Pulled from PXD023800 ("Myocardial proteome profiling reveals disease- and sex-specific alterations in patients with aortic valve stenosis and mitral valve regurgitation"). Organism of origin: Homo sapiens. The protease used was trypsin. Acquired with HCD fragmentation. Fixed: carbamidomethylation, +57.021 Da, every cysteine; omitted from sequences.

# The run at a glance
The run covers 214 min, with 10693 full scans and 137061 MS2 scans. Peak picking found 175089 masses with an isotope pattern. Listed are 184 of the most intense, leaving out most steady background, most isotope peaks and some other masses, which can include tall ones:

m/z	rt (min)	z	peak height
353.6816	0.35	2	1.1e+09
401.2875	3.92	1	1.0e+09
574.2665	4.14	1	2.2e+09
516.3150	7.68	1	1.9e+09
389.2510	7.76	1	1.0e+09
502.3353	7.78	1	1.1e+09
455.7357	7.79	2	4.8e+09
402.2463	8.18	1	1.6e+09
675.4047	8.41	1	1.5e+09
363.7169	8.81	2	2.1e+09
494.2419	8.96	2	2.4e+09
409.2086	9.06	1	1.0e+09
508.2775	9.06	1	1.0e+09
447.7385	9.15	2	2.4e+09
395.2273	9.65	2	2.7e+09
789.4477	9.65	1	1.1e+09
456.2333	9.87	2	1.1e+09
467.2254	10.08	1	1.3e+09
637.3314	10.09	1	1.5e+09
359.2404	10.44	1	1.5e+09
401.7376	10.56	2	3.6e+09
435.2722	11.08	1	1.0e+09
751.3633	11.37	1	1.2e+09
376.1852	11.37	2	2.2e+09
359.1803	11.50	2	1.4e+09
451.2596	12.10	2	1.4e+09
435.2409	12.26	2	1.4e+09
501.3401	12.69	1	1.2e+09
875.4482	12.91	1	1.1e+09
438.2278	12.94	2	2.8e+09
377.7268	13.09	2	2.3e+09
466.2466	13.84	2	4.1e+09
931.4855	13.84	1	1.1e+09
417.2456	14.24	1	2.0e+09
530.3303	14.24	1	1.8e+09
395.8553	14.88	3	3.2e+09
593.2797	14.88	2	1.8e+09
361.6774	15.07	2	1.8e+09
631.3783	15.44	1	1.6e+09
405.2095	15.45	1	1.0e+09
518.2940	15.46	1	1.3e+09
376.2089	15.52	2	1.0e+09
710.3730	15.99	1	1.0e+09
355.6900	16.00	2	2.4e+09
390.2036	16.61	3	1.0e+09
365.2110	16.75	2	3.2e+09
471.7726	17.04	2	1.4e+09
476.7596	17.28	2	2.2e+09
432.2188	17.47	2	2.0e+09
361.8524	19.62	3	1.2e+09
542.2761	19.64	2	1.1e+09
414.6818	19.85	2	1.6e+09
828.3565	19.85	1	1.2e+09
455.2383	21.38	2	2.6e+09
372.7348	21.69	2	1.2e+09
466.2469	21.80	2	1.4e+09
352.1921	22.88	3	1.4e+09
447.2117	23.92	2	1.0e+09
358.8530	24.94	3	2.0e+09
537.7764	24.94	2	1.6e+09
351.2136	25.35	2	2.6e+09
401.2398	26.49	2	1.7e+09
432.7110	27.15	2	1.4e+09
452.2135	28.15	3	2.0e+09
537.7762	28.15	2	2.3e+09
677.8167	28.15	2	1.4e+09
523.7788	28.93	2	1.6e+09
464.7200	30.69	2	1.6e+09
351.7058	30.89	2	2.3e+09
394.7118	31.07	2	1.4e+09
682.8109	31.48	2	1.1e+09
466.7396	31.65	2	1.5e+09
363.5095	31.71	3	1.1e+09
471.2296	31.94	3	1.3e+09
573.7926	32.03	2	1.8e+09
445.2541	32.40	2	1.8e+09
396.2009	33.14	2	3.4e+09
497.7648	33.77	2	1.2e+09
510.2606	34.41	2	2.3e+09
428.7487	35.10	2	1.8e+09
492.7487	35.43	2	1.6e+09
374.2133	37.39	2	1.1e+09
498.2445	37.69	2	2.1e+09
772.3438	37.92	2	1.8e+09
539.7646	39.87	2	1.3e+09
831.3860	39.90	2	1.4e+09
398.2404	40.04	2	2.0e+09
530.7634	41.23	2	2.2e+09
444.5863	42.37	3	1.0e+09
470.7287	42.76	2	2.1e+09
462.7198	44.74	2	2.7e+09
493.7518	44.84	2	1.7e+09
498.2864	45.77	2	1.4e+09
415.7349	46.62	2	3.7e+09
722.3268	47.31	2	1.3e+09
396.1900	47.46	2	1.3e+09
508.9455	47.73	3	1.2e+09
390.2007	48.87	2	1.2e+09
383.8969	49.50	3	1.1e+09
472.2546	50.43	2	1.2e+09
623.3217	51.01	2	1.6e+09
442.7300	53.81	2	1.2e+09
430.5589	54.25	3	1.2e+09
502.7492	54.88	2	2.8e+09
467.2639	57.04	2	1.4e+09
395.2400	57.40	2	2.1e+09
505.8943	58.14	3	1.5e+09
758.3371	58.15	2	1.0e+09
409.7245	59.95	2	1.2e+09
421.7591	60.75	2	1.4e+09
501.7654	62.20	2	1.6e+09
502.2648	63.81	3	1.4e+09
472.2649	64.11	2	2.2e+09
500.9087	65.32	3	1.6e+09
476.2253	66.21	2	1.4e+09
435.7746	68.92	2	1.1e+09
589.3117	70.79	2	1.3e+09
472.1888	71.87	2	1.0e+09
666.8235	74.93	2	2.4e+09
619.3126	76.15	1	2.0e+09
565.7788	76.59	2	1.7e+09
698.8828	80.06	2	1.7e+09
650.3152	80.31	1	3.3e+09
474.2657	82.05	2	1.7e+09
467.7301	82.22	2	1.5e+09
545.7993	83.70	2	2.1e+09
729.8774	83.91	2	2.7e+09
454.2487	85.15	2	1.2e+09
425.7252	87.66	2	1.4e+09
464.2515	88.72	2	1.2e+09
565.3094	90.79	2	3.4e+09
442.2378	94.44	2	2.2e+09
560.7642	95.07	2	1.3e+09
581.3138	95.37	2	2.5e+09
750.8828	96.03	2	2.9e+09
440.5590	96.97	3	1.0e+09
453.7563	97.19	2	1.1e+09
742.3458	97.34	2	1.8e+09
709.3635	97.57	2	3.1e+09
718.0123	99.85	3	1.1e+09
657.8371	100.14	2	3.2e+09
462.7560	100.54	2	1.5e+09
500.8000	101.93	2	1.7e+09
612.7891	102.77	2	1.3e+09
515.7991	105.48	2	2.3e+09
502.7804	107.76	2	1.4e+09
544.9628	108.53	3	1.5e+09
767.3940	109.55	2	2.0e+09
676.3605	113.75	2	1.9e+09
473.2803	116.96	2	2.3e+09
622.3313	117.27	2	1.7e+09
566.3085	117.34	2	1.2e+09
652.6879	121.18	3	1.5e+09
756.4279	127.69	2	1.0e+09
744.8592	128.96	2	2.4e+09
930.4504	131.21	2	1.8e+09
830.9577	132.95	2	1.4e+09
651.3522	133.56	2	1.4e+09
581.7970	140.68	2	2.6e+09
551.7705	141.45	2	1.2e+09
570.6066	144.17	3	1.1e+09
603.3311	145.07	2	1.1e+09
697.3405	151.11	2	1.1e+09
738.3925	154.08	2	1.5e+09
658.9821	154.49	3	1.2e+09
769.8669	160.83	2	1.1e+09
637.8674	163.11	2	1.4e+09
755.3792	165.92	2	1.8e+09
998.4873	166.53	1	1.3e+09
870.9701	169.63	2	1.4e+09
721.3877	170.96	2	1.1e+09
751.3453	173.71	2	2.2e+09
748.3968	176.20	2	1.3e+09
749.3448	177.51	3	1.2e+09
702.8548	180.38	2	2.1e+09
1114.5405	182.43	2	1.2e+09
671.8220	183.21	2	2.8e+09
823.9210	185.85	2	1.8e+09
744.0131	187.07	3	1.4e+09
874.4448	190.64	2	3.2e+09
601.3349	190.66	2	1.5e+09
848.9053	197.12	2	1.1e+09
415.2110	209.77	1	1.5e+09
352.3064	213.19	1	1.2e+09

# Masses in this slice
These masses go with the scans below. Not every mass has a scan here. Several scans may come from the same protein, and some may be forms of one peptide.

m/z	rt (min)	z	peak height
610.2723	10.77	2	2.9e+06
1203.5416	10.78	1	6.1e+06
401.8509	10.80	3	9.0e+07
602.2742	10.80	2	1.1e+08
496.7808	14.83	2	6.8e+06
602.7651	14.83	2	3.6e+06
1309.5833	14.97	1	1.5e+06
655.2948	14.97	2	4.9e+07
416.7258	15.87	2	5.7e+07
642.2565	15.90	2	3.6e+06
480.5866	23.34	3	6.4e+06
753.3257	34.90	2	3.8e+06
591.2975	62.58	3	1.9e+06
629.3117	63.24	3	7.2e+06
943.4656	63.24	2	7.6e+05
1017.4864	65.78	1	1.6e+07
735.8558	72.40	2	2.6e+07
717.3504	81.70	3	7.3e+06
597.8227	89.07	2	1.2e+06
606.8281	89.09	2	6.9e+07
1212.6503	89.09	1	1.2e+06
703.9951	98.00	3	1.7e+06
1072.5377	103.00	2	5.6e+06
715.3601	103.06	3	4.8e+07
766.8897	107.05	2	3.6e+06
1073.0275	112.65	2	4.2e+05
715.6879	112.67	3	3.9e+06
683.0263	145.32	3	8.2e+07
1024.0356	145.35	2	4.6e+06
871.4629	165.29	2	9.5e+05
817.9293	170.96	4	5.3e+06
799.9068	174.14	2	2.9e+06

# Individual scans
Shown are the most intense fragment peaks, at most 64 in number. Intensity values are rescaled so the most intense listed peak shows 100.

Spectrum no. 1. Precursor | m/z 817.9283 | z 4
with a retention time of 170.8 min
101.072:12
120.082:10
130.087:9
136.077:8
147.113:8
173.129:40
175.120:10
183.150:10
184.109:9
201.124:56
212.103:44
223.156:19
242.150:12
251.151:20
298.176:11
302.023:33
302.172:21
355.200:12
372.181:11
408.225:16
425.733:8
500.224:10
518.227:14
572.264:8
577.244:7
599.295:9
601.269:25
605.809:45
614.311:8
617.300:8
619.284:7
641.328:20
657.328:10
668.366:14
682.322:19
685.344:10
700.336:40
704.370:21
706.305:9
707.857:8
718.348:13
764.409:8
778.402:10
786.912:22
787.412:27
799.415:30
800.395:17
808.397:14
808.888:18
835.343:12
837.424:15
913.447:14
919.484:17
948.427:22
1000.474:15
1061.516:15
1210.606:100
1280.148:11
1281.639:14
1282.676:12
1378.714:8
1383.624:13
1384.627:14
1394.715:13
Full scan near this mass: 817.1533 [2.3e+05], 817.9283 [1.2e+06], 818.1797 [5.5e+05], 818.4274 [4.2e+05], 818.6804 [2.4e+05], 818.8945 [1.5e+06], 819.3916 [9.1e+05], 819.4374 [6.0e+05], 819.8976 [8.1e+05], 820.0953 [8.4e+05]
Labelled peaks: y1 = 147.113 | y8 = 913.447 | y9 = 1000.474 | y11 = 1210.606 | y11++ = 605.809 | y12 = 1281.639 | y12++ = 641.328 | y13 = 1394.715 | y22+++ = 778.402 | y24++ = 1280.148 | b2 = 201.124 | b3 = 302.172 | y1-NH3 = 130.087 | b14-H2O++ = 707.857 | b16-NH3++ = 808.397 | a2 = 173.129 | internal PLS = 298.176 | internal PLSG = 355.200 | internal PNPV = 408.225 | imm(Q) = 101.072
Suggested sequence: SLTPNPVPETHTASLSIQIAPLSGQDLESHK as its M+1 isotope
Estimated confidence: 85%
Alternative assignments: other - 15%
Protein: Isoform 10 of Sorbin and SH3 domain-containing protein 2 (SORBS2, O94875-10)

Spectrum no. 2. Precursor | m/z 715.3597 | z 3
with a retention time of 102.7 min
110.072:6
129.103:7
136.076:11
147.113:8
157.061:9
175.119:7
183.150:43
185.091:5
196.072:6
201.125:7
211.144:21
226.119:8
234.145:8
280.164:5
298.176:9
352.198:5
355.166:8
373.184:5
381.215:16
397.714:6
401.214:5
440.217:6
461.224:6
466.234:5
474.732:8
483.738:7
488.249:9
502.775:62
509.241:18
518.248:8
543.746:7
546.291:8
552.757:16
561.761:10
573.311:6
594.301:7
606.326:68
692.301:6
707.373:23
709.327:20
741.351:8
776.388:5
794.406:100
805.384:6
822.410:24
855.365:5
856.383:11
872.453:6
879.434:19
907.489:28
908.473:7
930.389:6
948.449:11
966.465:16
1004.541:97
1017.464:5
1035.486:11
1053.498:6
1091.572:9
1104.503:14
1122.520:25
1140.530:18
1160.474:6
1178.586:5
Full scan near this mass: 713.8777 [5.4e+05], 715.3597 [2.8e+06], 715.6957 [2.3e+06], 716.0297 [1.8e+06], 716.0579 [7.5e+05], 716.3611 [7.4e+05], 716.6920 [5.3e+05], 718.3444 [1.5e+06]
Labelled peaks: y1 = 147.113 | y2 = 234.145 | y3 = 381.215 | y5 = 606.326 | y6 = 707.373 | y7 = 794.406 | y8 = 907.489 | y9 = 1004.541 | y9++ = 502.775 | y10 = 1091.572 | y10++ = 546.291 | b3 = 352.198 | b5 = 594.301 | b6 = 709.327 | b6++ = 355.166 | b7 = 822.410 | b8 = 879.434 | b8++ = 440.217 | b9 = 966.465 | b9++ = 483.738 | b10 = 1053.498 | b11 = 1140.530 | y1-H2O = 129.103 | y7-H2O = 776.388 | b6-NH3 = 692.301 | b7-NH3 = 805.384 | b9-H2O = 948.449 | b9-H2O++ = 474.732 | b10-H2O = 1035.486 | b10-H2O++ = 518.248 | b11-H2O = 1122.520 | b11-H2O++ = 561.761 | internal PI-CO = 183.150 | internal SP = 185.091 | internal IS = 201.125 | internal PI = 211.144 | internal PQ = 226.119 | internal SPI-H2O = 280.164 | internal SPI = 298.176 | imm(H) = 110.072
Suggested sequence: LTHNQDLGSSSPISTPQFSK
Estimated confidence: 99%
Protein: Isoform 10 of Sorbin and SH3 domain-containing protein 2 (SORBS2, O94875-10)

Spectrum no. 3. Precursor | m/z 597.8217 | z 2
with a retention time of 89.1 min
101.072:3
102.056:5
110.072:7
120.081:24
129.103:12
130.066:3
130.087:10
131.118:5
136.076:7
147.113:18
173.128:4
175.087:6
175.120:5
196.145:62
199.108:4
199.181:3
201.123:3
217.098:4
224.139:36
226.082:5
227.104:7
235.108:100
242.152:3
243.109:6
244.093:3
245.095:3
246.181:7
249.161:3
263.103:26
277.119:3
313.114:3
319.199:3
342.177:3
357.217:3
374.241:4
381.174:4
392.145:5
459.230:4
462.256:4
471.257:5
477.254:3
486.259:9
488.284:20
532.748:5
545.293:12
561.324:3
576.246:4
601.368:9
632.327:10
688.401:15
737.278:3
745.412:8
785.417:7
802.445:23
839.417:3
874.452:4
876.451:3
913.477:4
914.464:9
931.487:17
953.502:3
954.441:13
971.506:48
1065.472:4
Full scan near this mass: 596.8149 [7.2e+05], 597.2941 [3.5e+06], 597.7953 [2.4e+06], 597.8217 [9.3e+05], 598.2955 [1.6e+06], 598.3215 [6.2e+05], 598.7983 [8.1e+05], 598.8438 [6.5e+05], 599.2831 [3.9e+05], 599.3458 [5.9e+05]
Labelled peaks: nothing assigned
Suggested sequence: not identified

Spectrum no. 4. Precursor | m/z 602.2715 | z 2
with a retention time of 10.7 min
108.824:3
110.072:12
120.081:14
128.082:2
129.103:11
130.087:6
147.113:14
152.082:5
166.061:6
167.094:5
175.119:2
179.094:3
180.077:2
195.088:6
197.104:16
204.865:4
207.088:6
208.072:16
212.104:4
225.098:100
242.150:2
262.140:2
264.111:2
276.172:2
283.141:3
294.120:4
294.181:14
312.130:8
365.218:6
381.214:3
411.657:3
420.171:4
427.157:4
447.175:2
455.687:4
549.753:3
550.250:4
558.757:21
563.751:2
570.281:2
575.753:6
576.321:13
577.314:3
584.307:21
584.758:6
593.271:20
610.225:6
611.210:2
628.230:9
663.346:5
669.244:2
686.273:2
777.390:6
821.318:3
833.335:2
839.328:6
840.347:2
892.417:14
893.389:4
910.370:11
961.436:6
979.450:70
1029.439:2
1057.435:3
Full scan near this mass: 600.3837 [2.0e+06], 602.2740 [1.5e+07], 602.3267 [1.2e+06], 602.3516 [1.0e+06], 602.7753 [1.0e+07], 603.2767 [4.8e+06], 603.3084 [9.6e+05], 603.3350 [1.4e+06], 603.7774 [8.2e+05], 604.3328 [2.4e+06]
Labelled peaks: y1 = 147.113 | y2 = 294.181 | y3 = 365.218 | y6 = 663.346 | y7 = 777.390 | y8 = 892.417 | y9 = 979.450 | y10++ = 558.757 | b2 = 225.098 | b3 = 312.130 | b4 = 427.157 | b6 = 628.230 | b8 = 839.328 | b8++ = 420.171 | b9 = 910.370 | b9++ = 455.687 | b10 = 1057.435 | y1-H2O = 129.103 | y1-NH3 = 130.087 | y2-H2O = 276.172 | y9-H2O = 961.436 | y10-H2O++ = 549.753 | y10-NH3++ = 550.250 | b2-H2O = 207.088 | b3-H2O = 294.120 | b6-H2O = 610.225 | b6-NH3 = 611.210 | b8-H2O = 821.318 | b8-NH3++ = 411.657 | b9-NH3++ = 447.175 | a2 = 197.104 | a10 = 1029.439 | precursor-H2O++ = 593.271 | internal PN = 212.104 | internal PNA = 283.141 | imm(H) = 110.072 | imm(F) = 120.081
Suggested sequence: SHSDNSPNAFK
Estimated confidence: 99%
Protein: Isoform 10 of Sorbin and SH3 domain-containing protein 2 (SORBS2, O94875-10) (or a close relative)

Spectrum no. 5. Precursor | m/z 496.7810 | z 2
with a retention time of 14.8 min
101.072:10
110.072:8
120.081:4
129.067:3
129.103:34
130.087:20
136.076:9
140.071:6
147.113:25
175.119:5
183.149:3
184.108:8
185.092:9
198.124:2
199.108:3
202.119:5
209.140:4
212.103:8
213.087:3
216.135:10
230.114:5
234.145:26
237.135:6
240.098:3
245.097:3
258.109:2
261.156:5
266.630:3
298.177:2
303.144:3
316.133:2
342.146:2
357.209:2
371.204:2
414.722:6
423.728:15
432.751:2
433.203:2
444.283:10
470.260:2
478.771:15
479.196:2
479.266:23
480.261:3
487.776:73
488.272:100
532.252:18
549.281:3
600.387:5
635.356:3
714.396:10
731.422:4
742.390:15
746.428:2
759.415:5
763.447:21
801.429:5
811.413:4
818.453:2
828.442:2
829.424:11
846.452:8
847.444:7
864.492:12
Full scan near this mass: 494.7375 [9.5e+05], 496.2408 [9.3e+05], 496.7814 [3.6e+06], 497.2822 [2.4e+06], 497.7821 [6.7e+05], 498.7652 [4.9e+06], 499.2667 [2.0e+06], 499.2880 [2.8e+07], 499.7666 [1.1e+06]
Labelled peaks: y1 = 147.113 | y2 = 234.145 | y4 = 444.283 | y5 = 600.387 | y6 = 763.447 | y7 = 864.492 | y7++ = 432.751 | b2 = 230.114 | b4 = 549.281 | b6 = 759.415 | b7 = 846.452 | b7++ = 423.728 | y1-H2O = 129.103 | y1-NH3 = 130.087 | y2-H2O = 216.135 | y6-NH3 = 746.428 | b2-H2O = 212.103 | b2-NH3 = 213.087 | b4-NH3 = 532.252 | b4-NH3++ = 266.630 | b6-NH3 = 742.390 | b6-H2O++ = 371.204 | b7-H2O = 828.442 | b7-NH3 = 829.424 | b7-H2O++ = 414.722 | a1 = 101.072 | a2 = 202.119 | a6 = 731.422 | a7 = 818.453 | precursor-H2O++ = 487.776 | precursor-NH3++ = 488.272 | internal PLS = 298.177 | imm(Y) = 136.076
Suggested sequence: QTYRPLSK
Estimated confidence: 99%
Protein: Isoform 10 of Sorbin and SH3 domain-containing protein 2 (SORBS2, O94875-10) (or a close relative)

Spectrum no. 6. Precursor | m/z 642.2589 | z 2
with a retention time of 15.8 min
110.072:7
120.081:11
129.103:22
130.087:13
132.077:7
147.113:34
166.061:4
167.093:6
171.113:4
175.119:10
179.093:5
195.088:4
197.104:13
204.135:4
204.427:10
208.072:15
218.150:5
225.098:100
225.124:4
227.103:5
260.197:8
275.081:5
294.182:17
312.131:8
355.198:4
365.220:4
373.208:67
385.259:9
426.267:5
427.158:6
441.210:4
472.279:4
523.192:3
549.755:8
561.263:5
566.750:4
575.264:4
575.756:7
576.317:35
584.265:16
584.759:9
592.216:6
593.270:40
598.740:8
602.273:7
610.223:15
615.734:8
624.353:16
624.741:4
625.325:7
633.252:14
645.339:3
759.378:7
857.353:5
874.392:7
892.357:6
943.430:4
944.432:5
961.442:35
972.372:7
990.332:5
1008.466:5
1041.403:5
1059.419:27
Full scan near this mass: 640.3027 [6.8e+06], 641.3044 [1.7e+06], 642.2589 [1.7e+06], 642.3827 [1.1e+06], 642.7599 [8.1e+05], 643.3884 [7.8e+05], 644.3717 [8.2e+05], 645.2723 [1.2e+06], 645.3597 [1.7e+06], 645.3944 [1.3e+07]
Relative to scan 4, this peptide measures about 79.97 Da heavier. Recurring here: that scan's b2, b3, b4, y1, y2 and y3. Shifted by that mass, divided by the ion's charge: that scan's b9 to 990.332, y7 to 857.353, y8 to 972.372, y9 to 1059.419, y10++ to 598.740.
Labelled peaks: y1 = 147.113 | y2 = 294.182 | y3 = 365.220 | y5 = 576.317 | y7 = 857.353 | y8 = 972.372 | y9 = 1059.419 | y10++ = 598.740 | b2 = 225.098 | b3 = 312.131 | b4 = 427.158 | b9 = 990.332 | y1-H2O = 129.103 | y1-NH3 = 130.087 | y6-H3PO4 = 645.339 | y7-H3PO4 = 759.378 | y9-H3PO4 = 961.442 | y9-H2O = 1041.403 | y10-H3PO4++ = 549.755 | b5-H2O = 523.192 | b6-H3PO4 = 610.223 | b9-H3PO4 = 892.357 | a2 = 197.104 | precursor-H3PO4++ = 593.270 | precursor-H2O++ = 633.252 | imm(H) = 110.072 | imm(F) = 120.081
Suggested sequence: SHSDNS[Phospho]PNAFK
Estimated confidence: 98%
Protein: Isoform 10 of Sorbin and SH3 domain-containing protein 2 (SORBS2, O94875-10) (or a close relative)

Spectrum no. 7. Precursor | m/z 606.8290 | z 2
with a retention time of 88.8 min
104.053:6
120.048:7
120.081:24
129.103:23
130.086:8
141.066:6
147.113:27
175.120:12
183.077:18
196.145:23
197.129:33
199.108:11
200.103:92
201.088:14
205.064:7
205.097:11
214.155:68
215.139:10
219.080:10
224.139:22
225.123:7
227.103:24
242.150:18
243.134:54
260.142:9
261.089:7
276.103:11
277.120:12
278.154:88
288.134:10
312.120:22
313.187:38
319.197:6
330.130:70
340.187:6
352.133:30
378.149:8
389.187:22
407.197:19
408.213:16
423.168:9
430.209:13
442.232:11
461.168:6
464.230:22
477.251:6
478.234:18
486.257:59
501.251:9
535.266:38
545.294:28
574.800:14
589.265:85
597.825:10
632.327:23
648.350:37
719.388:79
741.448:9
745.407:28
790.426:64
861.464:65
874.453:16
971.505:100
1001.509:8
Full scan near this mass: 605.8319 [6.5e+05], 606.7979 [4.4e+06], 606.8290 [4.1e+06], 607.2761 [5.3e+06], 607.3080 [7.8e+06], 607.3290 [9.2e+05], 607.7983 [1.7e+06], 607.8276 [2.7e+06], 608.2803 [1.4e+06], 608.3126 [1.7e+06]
Labelled peaks: y1 = 147.113 | y3 = 319.197 | y5 = 545.294 | y6 = 632.327 | y7 = 745.407 | y8 = 874.453 | y9 = 971.505 | y9++ = 486.257 | b2 = 242.150 | y1-H2O = 129.103 | y1-NH3 = 130.086 | y9-H2O++ = 477.251 | b2-H2O = 224.139 | b2-NH3 = 225.123 | a2 = 214.155 | precursor-H2O++ = 597.825 | internal LPE = 340.187
Suggested sequence: QLPELSPETAK
Estimated confidence: 99%
Protein: Isoform 10 of Sorbin and SH3 domain-containing protein 2 (SORBS2, O94875-10)
Likely interfering peptide: FGM[Oxidation]AAALAGTMR [z=2] - y1 = 175.120 | b2 = 205.097 | b3 = 352.133 | b4 = 423.168 | y4 = 464.230 | y5 = 535.266 | y6 = 648.350 | y7 = 719.388 | y8 = 790.426 | y9 = 861.464

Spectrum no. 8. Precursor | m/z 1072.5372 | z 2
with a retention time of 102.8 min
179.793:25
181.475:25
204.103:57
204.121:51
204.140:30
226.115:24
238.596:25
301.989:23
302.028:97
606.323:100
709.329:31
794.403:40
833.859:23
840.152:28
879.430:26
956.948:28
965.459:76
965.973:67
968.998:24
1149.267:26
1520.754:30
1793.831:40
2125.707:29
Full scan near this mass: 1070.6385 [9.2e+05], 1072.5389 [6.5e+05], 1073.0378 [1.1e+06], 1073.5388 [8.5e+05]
The same neutral mass as scan 2, in a different charge state and at about the same time. Shared peaks include that scan's b6, b8, y5 and y7.
Labelled peaks: y5 = 606.323 | y7 = 794.403 | y18++ = 965.459 | b6 = 709.329 | b8 = 879.430 | y18-NH3++ = 956.948
Suggested sequence: LTHNQDLGSSSPISTPQFSK
Estimated confidence: 90%
Protein: Isoform 10 of Sorbin and SH3 domain-containing protein 2 (SORBS2, O94875-10)

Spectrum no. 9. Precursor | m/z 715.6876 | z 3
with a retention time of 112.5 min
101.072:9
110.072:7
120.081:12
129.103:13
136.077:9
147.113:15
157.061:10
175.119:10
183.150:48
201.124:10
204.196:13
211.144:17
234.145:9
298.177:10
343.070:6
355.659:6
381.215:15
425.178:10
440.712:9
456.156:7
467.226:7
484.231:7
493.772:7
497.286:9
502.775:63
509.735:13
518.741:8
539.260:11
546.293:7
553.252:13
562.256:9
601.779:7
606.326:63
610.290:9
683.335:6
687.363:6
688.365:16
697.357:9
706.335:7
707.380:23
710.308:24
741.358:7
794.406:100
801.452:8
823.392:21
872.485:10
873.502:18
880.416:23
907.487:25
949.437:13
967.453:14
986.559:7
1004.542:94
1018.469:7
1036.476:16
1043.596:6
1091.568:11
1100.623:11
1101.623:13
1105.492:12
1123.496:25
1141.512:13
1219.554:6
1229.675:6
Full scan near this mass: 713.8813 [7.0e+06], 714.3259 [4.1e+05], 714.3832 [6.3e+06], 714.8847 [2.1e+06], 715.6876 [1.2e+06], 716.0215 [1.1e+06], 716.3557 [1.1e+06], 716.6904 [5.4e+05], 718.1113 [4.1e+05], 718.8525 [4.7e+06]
Relative to scan 8, the neutral mass is about 0.98 Da heavier. Recurring here: that scan's y5 and y7. Moved by the same mass: scan 8's b6 to 710.308, b8 to 880.416.
Labelled peaks: y1 = 147.113 | y2 = 234.145 | y3 = 381.215 | y5 = 606.326 | y6 = 707.380 | y7 = 794.406 | y8 = 907.487 | y9 = 1004.542 | y9++ = 502.775 | y10 = 1091.568 | y10++ = 546.293 | b4 = 467.226 | b6 = 710.308 | b6++ = 355.659 | b7 = 823.392 | b8 = 880.416 | b8++ = 440.712 | b9 = 967.453 | b9++ = 484.231 | b11 = 1141.512 | y1-H2O = 129.103 | y9-H2O++ = 493.772 | b9-H2O = 949.437 | b10-H2O = 1036.476 | b10-H2O++ = 518.741 | b11-H2O = 1123.496 | b11-H2O++ = 562.256 | internal PI-CO = 183.150 | internal IS = 201.124 | internal PI = 211.144 | internal SPI = 298.177 | imm(Q) = 101.072 | imm(H) = 110.072 | imm(F) = 120.081
Suggested sequence: LTHN[Deamidated]QDLGSSSPISTPQFSK
Estimated confidence: 90%
Protein: Isoform 10 of Sorbin and SH3 domain-containing protein 2 (SORBS2, O94875-10)

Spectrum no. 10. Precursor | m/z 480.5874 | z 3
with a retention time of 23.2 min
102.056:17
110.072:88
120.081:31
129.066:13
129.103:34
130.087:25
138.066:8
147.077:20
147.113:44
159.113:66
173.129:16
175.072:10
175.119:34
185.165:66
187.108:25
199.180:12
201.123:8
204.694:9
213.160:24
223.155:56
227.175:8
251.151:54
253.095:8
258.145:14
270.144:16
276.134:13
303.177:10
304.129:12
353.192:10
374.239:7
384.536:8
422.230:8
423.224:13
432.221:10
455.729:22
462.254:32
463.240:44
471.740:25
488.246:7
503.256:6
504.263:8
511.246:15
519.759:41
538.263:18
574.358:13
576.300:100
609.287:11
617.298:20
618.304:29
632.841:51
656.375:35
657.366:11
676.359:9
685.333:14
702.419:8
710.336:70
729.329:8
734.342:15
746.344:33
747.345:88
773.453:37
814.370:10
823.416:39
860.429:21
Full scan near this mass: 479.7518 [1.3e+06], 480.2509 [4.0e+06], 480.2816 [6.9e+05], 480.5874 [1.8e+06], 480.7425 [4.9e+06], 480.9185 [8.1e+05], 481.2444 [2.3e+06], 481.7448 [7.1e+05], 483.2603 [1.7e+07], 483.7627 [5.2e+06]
Labelled peaks: y1 = 175.119 | y4 = 488.246 | y7++ = 455.729 | y8++ = 519.759 | y9++ = 576.300 | y9+++ = 384.536 | y10++ = 632.841 | y10+++ = 422.230 | y11++ = 676.359 | b2 = 175.072 | y8-NH3++ = 511.246 | b3-H2O = 270.144 | a2 = 147.077 | imm(E) = 102.056 | imm(H) = 110.072
Suggested sequence: SSILQHERPTDR as its M+1 isotope
Estimated confidence: 99%
Protein: a variant or close relative of Isoform 10 of Sorbin and SH3 domain-containing protein 2 (SORBS2, O94875-10)

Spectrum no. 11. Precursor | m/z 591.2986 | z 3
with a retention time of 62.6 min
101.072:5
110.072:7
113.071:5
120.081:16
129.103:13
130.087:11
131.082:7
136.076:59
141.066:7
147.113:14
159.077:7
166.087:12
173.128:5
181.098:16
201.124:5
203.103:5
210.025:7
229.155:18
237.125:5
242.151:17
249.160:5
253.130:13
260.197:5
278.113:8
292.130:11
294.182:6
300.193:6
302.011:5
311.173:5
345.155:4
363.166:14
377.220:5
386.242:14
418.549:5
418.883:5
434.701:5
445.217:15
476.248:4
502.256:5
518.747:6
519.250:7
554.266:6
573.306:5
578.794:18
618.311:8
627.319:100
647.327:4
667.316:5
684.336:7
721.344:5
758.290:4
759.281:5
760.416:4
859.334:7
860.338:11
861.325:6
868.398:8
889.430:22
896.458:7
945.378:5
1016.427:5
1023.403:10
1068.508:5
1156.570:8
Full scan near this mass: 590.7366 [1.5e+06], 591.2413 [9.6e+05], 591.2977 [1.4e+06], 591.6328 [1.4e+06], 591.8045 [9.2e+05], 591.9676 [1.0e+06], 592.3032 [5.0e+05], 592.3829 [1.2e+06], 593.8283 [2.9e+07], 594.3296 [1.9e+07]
Labelled peaks: y1 = 147.113 | y4 = 386.242 | y9 = 896.458 | y11 = 1156.570 | y11++ = 578.794 | y12++ = 627.319 | y13++ = 684.336 | b3 = 242.151 | b5 = 519.250 | y1-H2O = 129.103 | y1-NH3 = 130.087 | y2-NH3 = 201.124 | y12-H2O++ = 618.311 | a2 = 101.072 | internal SA-CO = 131.082 | internal SA-H2O = 141.066 | internal SA = 159.077 | internal YN = 278.113 | imm(H) = 110.072 | imm(Y) = 136.076
Suggested sequence: AGLYNPPYSAQSHPAAK
Estimated confidence: 90%
Protein: Isoform 10 of Sorbin and SH3 domain-containing protein 2 (SORBS2, O94875-10) (or a close relative)

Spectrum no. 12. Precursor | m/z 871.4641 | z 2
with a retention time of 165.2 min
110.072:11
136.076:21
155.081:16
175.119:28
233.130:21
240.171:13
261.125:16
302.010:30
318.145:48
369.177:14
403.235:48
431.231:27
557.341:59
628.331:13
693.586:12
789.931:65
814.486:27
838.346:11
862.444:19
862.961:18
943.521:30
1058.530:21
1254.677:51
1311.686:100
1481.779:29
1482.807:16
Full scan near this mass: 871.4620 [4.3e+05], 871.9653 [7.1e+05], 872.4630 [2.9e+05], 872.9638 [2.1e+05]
Labelled peaks: y1 = 175.119 | y5 = 557.341 | y8 = 814.486 | y9 = 943.521 | y10 = 1058.530 | y12 = 1254.677 | y13 = 1311.686 | y15 = 1481.779 | y16++ = 789.931 | b2 = 261.125 | b3 = 318.145 | b4 = 431.231 | a2 = 233.130 | a4 = 403.235 | precursor-H2O++ = 862.444 | precursor-NH3++ = 862.961 | internal PG = 155.081 | internal GPVD = 369.177 | imm(Y) = 136.076
Suggested sequence: YPGIGPVDESGIPTAIR
Estimated confidence: 99%
Protein: Isoform 10 of Sorbin and SH3 domain-containing protein 2 (SORBS2, O94875-10) (or a close relative)

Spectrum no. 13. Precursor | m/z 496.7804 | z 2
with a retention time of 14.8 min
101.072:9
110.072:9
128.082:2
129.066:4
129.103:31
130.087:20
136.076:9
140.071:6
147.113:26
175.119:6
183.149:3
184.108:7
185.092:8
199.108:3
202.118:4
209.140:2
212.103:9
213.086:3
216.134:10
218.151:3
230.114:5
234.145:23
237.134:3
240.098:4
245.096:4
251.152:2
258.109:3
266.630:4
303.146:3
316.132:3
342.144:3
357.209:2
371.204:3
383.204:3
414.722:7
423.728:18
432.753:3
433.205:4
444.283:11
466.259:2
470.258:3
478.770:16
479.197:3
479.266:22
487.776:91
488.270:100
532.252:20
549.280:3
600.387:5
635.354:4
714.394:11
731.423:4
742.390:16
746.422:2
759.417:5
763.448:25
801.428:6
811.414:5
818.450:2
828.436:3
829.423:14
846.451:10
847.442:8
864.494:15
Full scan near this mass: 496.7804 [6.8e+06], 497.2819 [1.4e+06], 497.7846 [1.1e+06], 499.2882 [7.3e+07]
Same precursor as scan 5 and at about the same time. Recurring here: scan 5's b7++, y1, y2, y4, y5, y6, y7 and y7++.
Labelled peaks: y1 = 147.113 | y2 = 234.145 | y4 = 444.283 | y5 = 600.387 | y6 = 763.448 | y7 = 864.494 | y7++ = 432.753 | b2 = 230.114 | b4 = 549.280 | b6 = 759.417 | b7 = 846.451 | b7++ = 423.728 | y1-H2O = 129.103 | y1-NH3 = 130.087 | y2-H2O = 216.134 | y6-NH3 = 746.422 | b2-H2O = 212.103 | b2-NH3 = 213.086 | b4-NH3 = 532.252 | b4-NH3++ = 266.630 | b6-NH3 = 742.390 | b6-H2O++ = 371.204 | b7-H2O = 828.436 | b7-NH3 = 829.423 | b7-H2O++ = 414.722 | a1 = 101.072 | a2 = 202.118 | a6 = 731.423 | a7 = 818.450 | precursor-H2O++ = 487.776 | precursor-NH3++ = 488.270 | imm(Y) = 136.076
Suggested sequence: QTYRPLSK
Estimated confidence: 99%
Protein: Isoform 10 of Sorbin and SH3 domain-containing protein 2 (SORBS2, O94875-10) (or a close relative)

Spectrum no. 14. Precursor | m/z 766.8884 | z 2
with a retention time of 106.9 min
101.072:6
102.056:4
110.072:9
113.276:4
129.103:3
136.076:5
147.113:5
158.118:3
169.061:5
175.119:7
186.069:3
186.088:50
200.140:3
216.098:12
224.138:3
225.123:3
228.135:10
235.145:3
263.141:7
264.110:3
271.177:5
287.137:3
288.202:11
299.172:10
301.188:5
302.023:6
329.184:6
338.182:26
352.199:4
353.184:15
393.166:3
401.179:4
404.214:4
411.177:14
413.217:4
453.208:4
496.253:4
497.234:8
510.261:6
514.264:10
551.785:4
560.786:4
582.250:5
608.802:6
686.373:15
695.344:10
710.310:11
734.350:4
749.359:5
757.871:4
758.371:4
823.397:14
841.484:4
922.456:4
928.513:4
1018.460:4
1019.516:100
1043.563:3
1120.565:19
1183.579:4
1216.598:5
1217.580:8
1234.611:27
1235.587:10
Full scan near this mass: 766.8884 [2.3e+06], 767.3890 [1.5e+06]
Labelled peaks: y1 = 175.119 | y2 = 338.182 | y3 = 453.208 | y4 = 582.250 | y5 = 710.310 | y6 = 823.397 | y7 = 922.456 | y8 = 1019.516 | y8++ = 510.261 | y9 = 1120.565 | y9++ = 560.786 | y10 = 1234.611 | b2 = 186.088 | b3 = 299.172 | b4 = 413.217 | b5 = 514.264 | y9-H2O++ = 551.785 | y10-H2O = 1216.598 | y10-NH3 = 1217.580 | y10-H2O++ = 608.802 | b2-NH3 = 169.061 | b5-H2O = 496.253 | b5-NH3 = 497.234 | a3 = 271.177 | precursor-NH3++ = 758.371 | internal NI-CO = 200.140 | internal NT = 216.098 | internal NI = 228.135 | internal INT = 329.184 | imm(Q) = 101.072 | imm(E) = 102.056 | imm(Y) = 136.076
Suggested sequence: ANINTPVLQEDYR
Estimated confidence: 99%
Protein: Isoform 10 of Sorbin and SH3 domain-containing protein 2 (SORBS2, O94875-10)

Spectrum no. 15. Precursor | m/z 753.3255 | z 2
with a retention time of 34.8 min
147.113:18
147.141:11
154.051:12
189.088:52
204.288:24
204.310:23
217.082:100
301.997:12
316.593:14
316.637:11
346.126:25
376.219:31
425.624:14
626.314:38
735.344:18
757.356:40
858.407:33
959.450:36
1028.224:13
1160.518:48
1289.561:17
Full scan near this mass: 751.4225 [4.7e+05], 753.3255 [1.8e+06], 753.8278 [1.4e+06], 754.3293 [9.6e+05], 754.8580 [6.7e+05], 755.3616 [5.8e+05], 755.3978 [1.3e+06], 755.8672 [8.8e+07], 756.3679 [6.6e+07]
Labelled peaks: y1 = 147.113 | y3 = 376.219 | y5 = 626.314 | y6 = 757.356 | y7 = 858.407 | y8 = 959.450 | y10 = 1160.518 | y11 = 1289.561 | b2 = 217.082 | b3 = 346.126 | a2 = 189.088
Suggested sequence: SEESNTTMSYTQK
Estimated confidence: 99%
Protein: Isoform 10 of Sorbin and SH3 domain-containing protein 2 (SORBS2, O94875-10)

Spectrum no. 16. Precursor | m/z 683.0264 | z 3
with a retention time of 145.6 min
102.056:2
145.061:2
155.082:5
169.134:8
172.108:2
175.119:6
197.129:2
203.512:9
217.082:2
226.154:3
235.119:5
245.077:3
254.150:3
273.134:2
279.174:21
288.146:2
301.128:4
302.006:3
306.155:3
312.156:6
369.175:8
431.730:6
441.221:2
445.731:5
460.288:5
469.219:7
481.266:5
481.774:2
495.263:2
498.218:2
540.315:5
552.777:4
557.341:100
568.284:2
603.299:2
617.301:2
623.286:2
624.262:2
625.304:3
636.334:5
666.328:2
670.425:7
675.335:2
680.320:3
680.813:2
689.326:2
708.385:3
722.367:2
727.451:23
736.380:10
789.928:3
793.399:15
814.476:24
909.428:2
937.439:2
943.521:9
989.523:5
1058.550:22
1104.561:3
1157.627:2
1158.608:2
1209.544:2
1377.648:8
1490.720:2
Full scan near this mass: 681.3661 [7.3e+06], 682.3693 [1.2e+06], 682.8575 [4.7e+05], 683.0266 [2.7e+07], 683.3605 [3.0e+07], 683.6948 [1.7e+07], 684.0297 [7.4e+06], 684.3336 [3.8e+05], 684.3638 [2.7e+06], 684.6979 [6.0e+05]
Against scan 12, this peptide measures about 305.14 Da heavier. Shared peaks include that scan's y1, y5, y8, y9, y10 and y16++. Moved by the same mass: that scan's b3 to 623.286 (b6 here), b4 to 736.380 (b7 here).
Labelled peaks: y1 = 175.119 | y4 = 460.288 | y5 = 557.341 | y5++ = 279.174 | y6 = 670.425 | y7 = 727.451 | y8 = 814.476 | y9 = 943.521 | y10 = 1058.550 | y11 = 1157.627 | y16++ = 789.928 | b3 = 306.155 | b4 = 469.219 | b6 = 623.286 | b6++ = 312.156 | b7 = 736.380 | b8 = 793.399 | b9++ = 445.731 | b10 = 989.523 | b10++ = 495.263 | b11 = 1104.561 | b11++ = 552.777 | b12++ = 617.301 | b14 = 1377.648 | b14++ = 689.326 | b15 = 1490.720 | y5-NH3 = 540.315 | b3-H2O = 288.146 | b14-H2O++ = 680.320 | a7 = 708.385 | internal SG = 145.061 | internal PG = 155.082 | internal PV-CO = 169.134 | internal PV = 197.129 | internal ES = 217.082 | internal PH = 235.119 | internal DE = 245.077 | internal GPV = 254.150 | internal HY-CO = 273.134 | internal HY = 301.128 | internal GPVD = 369.175 | imm(E) = 102.056
Suggested sequence: APHYPGIGPVDESGIPTAIR
Estimated confidence: 99%
Protein: Isoform 10 of Sorbin and SH3 domain-containing protein 2 (SORBS2, O94875-10) (or a close relative)

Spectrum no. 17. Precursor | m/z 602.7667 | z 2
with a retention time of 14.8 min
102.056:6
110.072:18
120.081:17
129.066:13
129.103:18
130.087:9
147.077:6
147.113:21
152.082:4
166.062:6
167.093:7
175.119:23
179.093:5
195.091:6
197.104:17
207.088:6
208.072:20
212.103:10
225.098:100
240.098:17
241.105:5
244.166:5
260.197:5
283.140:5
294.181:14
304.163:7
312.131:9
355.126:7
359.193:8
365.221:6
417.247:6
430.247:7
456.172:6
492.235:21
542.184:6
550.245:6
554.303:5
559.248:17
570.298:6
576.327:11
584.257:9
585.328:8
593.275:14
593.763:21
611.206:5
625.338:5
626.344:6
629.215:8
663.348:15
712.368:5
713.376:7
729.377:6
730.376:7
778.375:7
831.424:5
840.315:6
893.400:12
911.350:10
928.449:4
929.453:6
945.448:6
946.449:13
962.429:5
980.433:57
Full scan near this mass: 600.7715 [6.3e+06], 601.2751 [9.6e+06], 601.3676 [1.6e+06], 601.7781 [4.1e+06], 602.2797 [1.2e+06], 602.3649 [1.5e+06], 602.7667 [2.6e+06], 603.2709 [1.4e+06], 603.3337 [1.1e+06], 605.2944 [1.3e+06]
Compared with scan 4, the neutral mass is about 0.99 Da heavier. The peaks in common include that scan's b2, b3, y1, y2, y3 and y6. Moved by the same mass: scan 4's b6 to 629.215, b8 to 840.315, b9 to 911.350, y7 to 778.375, y8 to 893.400.
Labelled peaks: y1 = 147.113 | y2 = 294.181 | y3 = 365.221 | y6 = 663.348 | y7 = 778.375 | y8 = 893.400 | y9 = 980.433 | y10++ = 559.248 | b2 = 225.098 | b3 = 312.131 | b5 = 542.184 | b6 = 629.215 | b8 = 840.315 | b9 = 911.350 | y1-H2O = 129.103 | y1-NH3 = 130.087 | y9-H2O = 962.429 | y10-H2O++ = 550.245 | b2-H2O = 207.088 | b6-H2O = 611.206 | b7-NH3++ = 355.126 | a2 = 197.104 | precursor-H2O++ = 593.763 | internal PN = 212.103 | internal PNA = 283.140 | imm(H) = 110.072 | imm(F) = 120.081
Suggested sequence: SHSDN[Deamidated]SPNAFK
Estimated confidence: 99%
Protein: Isoform 10 of Sorbin and SH3 domain-containing protein 2 (SORBS2, O94875-10) (or a close relative)

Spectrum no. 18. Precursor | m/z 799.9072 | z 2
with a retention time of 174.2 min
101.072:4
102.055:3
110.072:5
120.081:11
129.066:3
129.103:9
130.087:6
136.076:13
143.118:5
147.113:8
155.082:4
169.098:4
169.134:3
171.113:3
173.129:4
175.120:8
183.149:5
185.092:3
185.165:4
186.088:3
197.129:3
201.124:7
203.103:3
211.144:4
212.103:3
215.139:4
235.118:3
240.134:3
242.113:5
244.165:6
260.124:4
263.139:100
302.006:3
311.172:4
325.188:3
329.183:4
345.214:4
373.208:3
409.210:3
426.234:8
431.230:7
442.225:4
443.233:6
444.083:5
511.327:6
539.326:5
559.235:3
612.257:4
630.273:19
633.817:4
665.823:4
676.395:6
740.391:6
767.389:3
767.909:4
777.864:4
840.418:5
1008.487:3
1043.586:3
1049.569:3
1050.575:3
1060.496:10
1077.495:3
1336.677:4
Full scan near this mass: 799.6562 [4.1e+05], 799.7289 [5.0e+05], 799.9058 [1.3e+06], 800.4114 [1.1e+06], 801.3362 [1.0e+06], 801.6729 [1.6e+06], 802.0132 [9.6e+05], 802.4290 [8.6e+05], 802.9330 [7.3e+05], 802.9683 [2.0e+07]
Labelled peaks: y2 = 263.139 | y4 = 431.230 | y11 = 1060.496 | b2 = 215.139 | b3 = 329.183 | b4 = 426.234 | b14 = 1336.677 | b2-H2O = 197.129 | b3-H2O = 311.172 | b4-NH3 = 409.210 | internal PA = 169.098 | internal PL-CO = 183.149 | internal PL = 211.144 | internal NP = 212.103 | internal PAA = 240.134 | internal NPL = 325.188 | imm(F) = 120.081
Suggested sequence: ITNPLPAASSTDPAPF
Estimated confidence: 85%
Alternative assignments: other - 15%
Protein: Isoform 10 of Sorbin and SH3 domain-containing protein 2 (SORBS2, O94875-10)

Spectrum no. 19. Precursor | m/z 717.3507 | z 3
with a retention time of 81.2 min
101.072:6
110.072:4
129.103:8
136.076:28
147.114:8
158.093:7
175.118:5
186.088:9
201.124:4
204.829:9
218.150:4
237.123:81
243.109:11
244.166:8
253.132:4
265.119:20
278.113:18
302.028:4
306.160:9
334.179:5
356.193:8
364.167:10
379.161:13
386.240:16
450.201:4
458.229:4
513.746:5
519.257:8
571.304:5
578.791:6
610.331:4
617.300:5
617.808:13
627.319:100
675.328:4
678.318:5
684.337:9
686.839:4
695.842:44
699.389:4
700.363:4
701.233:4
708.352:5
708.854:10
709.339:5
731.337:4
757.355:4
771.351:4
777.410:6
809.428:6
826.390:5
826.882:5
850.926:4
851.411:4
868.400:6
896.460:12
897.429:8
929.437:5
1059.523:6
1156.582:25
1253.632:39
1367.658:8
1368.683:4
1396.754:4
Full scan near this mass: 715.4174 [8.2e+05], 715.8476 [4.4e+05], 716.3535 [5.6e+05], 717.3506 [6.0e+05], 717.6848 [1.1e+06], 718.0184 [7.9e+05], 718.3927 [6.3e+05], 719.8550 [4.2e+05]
Relative to scan 11, this peptide measures about 378.16 Da heavier. Recurring here: that scan's y1, y4, y9, y11, y11++, y12++ and y13++.
Labelled peaks: y1 = 147.114 | y2 = 218.150 | y4 = 386.240 | y6 = 610.331 | y8 = 809.428 | y9 = 896.460 | y10 = 1059.523 | y11 = 1156.582 | y11++ = 578.791 | y12 = 1253.632 | y12++ = 627.319 | y13++ = 684.337 | y16++ = 850.926 | b2 = 265.119 | b3 = 379.161 | b4 = 450.201 | y1-H2O = 129.103 | y2-NH3 = 201.124 | y13-H2O++ = 675.328 | y14-NH3++ = 757.355 | a2 = 237.123 | internal NA-CO = 158.093 | internal NA = 186.088 | internal NAG = 243.109 | internal YN = 278.113 | internal GLY = 334.179 | internal NAGL = 356.193 | imm(Q) = 101.072 | imm(H) = 110.072 | imm(Y) = 136.076
Suggested sequence: TYNAGLYNPPYSAQSHPAAK
Estimated confidence: 99%
Protein: Isoform 10 of Sorbin and SH3 domain-containing protein 2 (SORBS2, O94875-10) (or a close relative)

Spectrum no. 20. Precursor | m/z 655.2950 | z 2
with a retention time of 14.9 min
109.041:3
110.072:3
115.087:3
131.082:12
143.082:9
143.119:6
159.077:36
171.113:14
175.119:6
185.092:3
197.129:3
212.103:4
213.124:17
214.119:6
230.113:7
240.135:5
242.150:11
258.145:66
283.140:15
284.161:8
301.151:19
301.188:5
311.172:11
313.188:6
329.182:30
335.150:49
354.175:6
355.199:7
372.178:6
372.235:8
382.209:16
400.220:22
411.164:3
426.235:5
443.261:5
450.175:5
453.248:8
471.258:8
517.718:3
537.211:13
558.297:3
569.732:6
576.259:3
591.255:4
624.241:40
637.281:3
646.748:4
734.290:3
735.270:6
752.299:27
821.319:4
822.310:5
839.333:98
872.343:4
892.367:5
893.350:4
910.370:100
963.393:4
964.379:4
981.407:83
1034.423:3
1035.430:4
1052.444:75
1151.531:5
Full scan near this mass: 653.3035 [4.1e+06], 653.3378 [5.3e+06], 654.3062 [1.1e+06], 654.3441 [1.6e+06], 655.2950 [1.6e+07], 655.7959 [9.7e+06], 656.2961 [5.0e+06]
Labelled peaks: y1 = 175.119 | y2 = 335.150 | y3 = 450.175 | y4 = 537.211 | y5 = 624.241 | y6 = 752.299 | y7 = 839.333 | y8 = 910.370 | y9 = 981.407 | y10 = 1052.444 | y11++ = 576.259 | b2 = 159.077 | b3 = 258.145 | b4 = 329.182 | b5 = 400.220 | b6 = 471.258 | y6-H2O = 734.290 | y6-NH3 = 735.270 | y7-H2O = 821.319 | y7-NH3 = 822.310 | y7-H2O++ = 411.164 | y8-H2O = 892.367 | y8-NH3 = 893.350 | y9-H2O = 963.393 | y9-NH3 = 964.379 | y10-H2O++ = 517.718 | b3-H2O = 240.135 | b4-H2O = 311.172 | b5-H2O = 382.209 | b6-H2O = 453.248 | a2 = 131.082 | a4 = 301.188 | a6 = 443.261 | internal AA-CO = 115.087 | internal AA = 143.082 | internal AV-CO = 143.119 | internal AV = 171.113 | internal AAS-H2O = 212.103 | internal AAA = 214.119 | internal AAS = 230.113 | internal AVA = 242.150 | internal AAAS = 301.151 | internal AVAA = 313.188
Suggested sequence: SAVAAASQSSDCR
Estimated confidence: 99%
Protein: Isoform 10 of Sorbin and SH3 domain-containing protein 2 (SORBS2, O94875-10)

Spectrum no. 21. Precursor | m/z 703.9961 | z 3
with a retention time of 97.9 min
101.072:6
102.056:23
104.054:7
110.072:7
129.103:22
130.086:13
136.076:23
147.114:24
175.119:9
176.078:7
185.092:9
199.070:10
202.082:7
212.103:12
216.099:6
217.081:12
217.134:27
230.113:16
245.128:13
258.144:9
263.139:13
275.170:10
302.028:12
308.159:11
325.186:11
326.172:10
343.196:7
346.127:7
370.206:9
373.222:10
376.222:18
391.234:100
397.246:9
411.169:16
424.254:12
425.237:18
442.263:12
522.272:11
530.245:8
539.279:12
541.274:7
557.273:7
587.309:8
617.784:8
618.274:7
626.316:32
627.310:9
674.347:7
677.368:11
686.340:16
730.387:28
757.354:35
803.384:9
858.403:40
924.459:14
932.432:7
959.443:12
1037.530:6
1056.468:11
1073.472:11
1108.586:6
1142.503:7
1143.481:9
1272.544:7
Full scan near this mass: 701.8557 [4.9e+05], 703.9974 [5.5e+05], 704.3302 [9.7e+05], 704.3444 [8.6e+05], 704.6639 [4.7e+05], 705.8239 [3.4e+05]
Relative to scan 15, the neutral mass is about 604.33 Da heavier. Shared peaks include scan 15's y1, y3, y5, y6, y7 and y8.
Labelled peaks: y1 = 147.114 | y2 = 275.170 | y3 = 376.222 | y4 = 539.279 | y5 = 626.316 | y6 = 757.354 | y7 = 858.403 | y8 = 959.443 | y9 = 1073.472 | b2 = 230.113 | b3 = 343.196 | b4 = 442.263 | y1-H2O = 129.103 | y1-NH3 = 130.086 | y2-NH3 = 258.144 | y9-NH3 = 1056.468 | y10-H2O = 1142.503 | y10-NH3 = 1143.481 | y11-NH3 = 1272.544 | b2-H2O = 212.103 | b3-H2O = 325.186 | b3-NH3 = 326.172 | b4-H2O = 424.254 | b4-NH3 = 425.237 | b5-H2O = 587.309 | b6-H2O = 674.347 | b7-H2O = 803.384 | b8-H2O = 932.432 | a1 = 101.072 | internal SE-H2O = 199.070 | internal SN = 202.082 | internal NT = 216.099 | internal SE = 217.081 | internal VY = 263.139 | internal SEE = 346.127 | imm(E) = 102.056 | imm(M) = 104.054 | imm(Y) = 136.076
Suggested sequence: QTIVYSEESNTTMSYTQK
Estimated confidence: 99%
Protein: Isoform 10 of Sorbin and SH3 domain-containing protein 2 (SORBS2, O94875-10)

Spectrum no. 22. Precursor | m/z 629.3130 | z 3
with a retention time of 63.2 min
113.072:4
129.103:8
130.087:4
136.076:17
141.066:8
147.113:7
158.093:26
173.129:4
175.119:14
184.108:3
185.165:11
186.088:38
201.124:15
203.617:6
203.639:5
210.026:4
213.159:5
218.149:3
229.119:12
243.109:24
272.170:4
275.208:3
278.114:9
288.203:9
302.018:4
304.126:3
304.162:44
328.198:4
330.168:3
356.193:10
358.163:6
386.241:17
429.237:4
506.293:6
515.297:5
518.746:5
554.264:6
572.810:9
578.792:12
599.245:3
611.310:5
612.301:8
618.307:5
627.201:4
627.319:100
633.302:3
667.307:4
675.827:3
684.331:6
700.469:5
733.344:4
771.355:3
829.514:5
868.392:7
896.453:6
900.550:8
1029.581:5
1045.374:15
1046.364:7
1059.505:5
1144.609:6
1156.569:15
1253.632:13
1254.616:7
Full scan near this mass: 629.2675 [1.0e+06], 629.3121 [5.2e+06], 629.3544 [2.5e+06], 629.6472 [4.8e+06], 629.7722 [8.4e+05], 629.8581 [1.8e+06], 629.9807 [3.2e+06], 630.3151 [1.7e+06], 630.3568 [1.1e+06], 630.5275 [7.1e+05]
Relative to scan 11, the neutral mass is about 114.04 Da heavier. Shared peaks include scan 11's y1, y4, y9, y11, y11++, y12++ and y13++. Shifted by that mass: that scan's b3 to 356.193 (b4 here), b5 to 633.302 (b6 here).
Labelled peaks: y1 = 147.113 | y2 = 218.149 | y4 = 386.241 | y9 = 896.453 | y10 = 1059.505 | y11 = 1156.569 | y11++ = 578.792 | y12 = 1253.632 | y12++ = 627.319 | y13++ = 684.331 | b2 = 186.088 | b3 = 243.109 | b4 = 356.193 | b6 = 633.302 | y1-H2O = 129.103 | y1-NH3 = 130.087 | y2-NH3 = 201.124 | y12-H2O++ = 618.307 | y13-NH3++ = 675.827 | a2 = 158.093 | a4 = 328.198 | internal YN = 278.114 | imm(Y) = 136.076
Suggested sequence: NAGLYNPPYSAQSHPAAK
Estimated confidence: 99%
Protein: Isoform 10 of Sorbin and SH3 domain-containing protein 2 (SORBS2, O94875-10) (or a close relative)

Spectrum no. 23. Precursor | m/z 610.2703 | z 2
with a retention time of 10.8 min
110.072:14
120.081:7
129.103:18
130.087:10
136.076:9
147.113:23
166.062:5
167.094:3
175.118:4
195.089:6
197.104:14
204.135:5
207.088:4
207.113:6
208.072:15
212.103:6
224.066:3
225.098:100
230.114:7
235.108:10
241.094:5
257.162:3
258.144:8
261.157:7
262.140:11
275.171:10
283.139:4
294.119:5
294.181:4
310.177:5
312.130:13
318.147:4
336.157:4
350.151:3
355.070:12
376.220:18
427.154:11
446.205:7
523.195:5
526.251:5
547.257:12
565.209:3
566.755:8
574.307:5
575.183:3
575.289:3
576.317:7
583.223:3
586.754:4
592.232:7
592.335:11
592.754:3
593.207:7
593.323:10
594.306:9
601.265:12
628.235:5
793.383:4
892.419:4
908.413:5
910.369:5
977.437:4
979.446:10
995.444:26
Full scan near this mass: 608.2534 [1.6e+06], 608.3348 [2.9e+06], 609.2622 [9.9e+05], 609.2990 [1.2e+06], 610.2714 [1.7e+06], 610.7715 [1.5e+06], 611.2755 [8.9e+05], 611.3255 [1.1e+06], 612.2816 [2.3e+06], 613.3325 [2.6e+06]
Against scan 4, the neutral mass is about 16.00 Da heavier. Recurring here: that scan's b2, b3, b4, b6, y1 and y2. Shifted by that mass, divided by the ion's charge: scan 4's y7 to 793.383, y8 to 908.413, y9 to 995.444, y10++ to 566.755.
Labelled peaks: y1 = 147.113 | y2 = 294.181 | y7 = 793.383 | y8 = 908.413 | y9 = 995.444 | y10++ = 566.755 | b2 = 225.098 | b3 = 312.130 | b4 = 427.154 | b6 = 628.235 | y1-H2O = 129.103 | y1-NH3 = 130.087 | y9-H2O = 977.437 | b2-H2O = 207.088 | b3-H2O = 294.119 | b5-H2O = 523.195 | a2 = 197.104 | precursor-H2O++ = 601.265 | internal P[Oxidation]NAF = 446.205 | imm(H) = 110.072 | imm(F) = 120.081
Suggested sequence: SHSDNSP[Oxidation]NAFK
Estimated confidence: 55%
Alternative assignments: other - 45%
Protein: Isoform 10 of Sorbin and SH3 domain-containing protein 2 (SORBS2, O94875-10) (or a close relative), if the peptide is right

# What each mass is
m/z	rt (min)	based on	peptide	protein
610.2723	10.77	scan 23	SHSDNSP[Oxidation]NAFK (uncertain)	SORBS2 (or a close relative), if the peptide is right
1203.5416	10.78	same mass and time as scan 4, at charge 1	SHSDNSPNAFK	SORBS2 (or a close relative)
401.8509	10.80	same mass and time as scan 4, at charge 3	SHSDNSPNAFK	SORBS2 (or a close relative)
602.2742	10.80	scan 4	SHSDNSPNAFK	SORBS2 (or a close relative)
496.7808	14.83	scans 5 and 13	QTYRPLSK	SORBS2 (or a close relative)
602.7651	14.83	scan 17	SHSDN[Deamidated]SPNAFK	SORBS2 (or a close relative)
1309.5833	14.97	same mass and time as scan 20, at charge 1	SAVAAASQSSDCR	SORBS2
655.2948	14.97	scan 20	SAVAAASQSSDCR	SORBS2
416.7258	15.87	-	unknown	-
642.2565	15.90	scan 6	SHSDNS[Phospho]PNAFK	SORBS2 (or a close relative)
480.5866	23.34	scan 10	SSILQHERPTDR as its M+1 isotope	a variant or close relative of SORBS2
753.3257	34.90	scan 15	SEESNTTMSYTQK	SORBS2
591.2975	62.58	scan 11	AGLYNPPYSAQSHPAAK	SORBS2 (or a close relative)
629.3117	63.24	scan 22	NAGLYNPPYSAQSHPAAK	SORBS2 (or a close relative)
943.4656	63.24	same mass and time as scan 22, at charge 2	NAGLYNPPYSAQSHPAAK	SORBS2 (or a close relative)
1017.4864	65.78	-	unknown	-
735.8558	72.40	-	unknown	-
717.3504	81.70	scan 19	TYNAGLYNPPYSAQSHPAAK	SORBS2 (or a close relative)
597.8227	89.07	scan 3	unknown	-
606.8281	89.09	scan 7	QLPELSPETAK	SORBS2
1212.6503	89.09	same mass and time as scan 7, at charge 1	QLPELSPETAK	SORBS2
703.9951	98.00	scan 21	QTIVYSEESNTTMSYTQK	SORBS2
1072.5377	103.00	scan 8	LTHNQDLGSSSPISTPQFSK	SORBS2
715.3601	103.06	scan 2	LTHNQDLGSSSPISTPQFSK	SORBS2
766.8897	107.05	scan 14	ANINTPVLQEDYR	SORBS2
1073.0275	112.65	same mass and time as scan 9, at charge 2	LTHN[Deamidated]QDLGSSSPISTPQFSK	SORBS2
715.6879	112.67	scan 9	LTHN[Deamidated]QDLGSSSPISTPQFSK	SORBS2
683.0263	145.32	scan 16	APHYPGIGPVDESGIPTAIR	SORBS2 (or a close relative)
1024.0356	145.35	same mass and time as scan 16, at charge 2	APHYPGIGPVDESGIPTAIR	SORBS2 (or a close relative)
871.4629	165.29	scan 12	YPGIGPVDESGIPTAIR	SORBS2 (or a close relative)
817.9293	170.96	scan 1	SLTPNPVPETHTASLSIQIAPLSGQDLESHK as its M+1 isotope	SORBS2
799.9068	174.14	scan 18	ITNPLPAASSTDPAPF	SORBS2

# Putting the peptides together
- Scans 1, 2, 4, 5, 6, 7, 8, 9, 10, 11, 12, 13, 14, 15, 16, 17, 18, 19, 20, 21 and 22: 16 peptides of Isoform 10 of Sorbin and SH3 domain-containing protein 2 (SORBS2, O94875-10) or of its close relatives. Scan 23 may belong here too.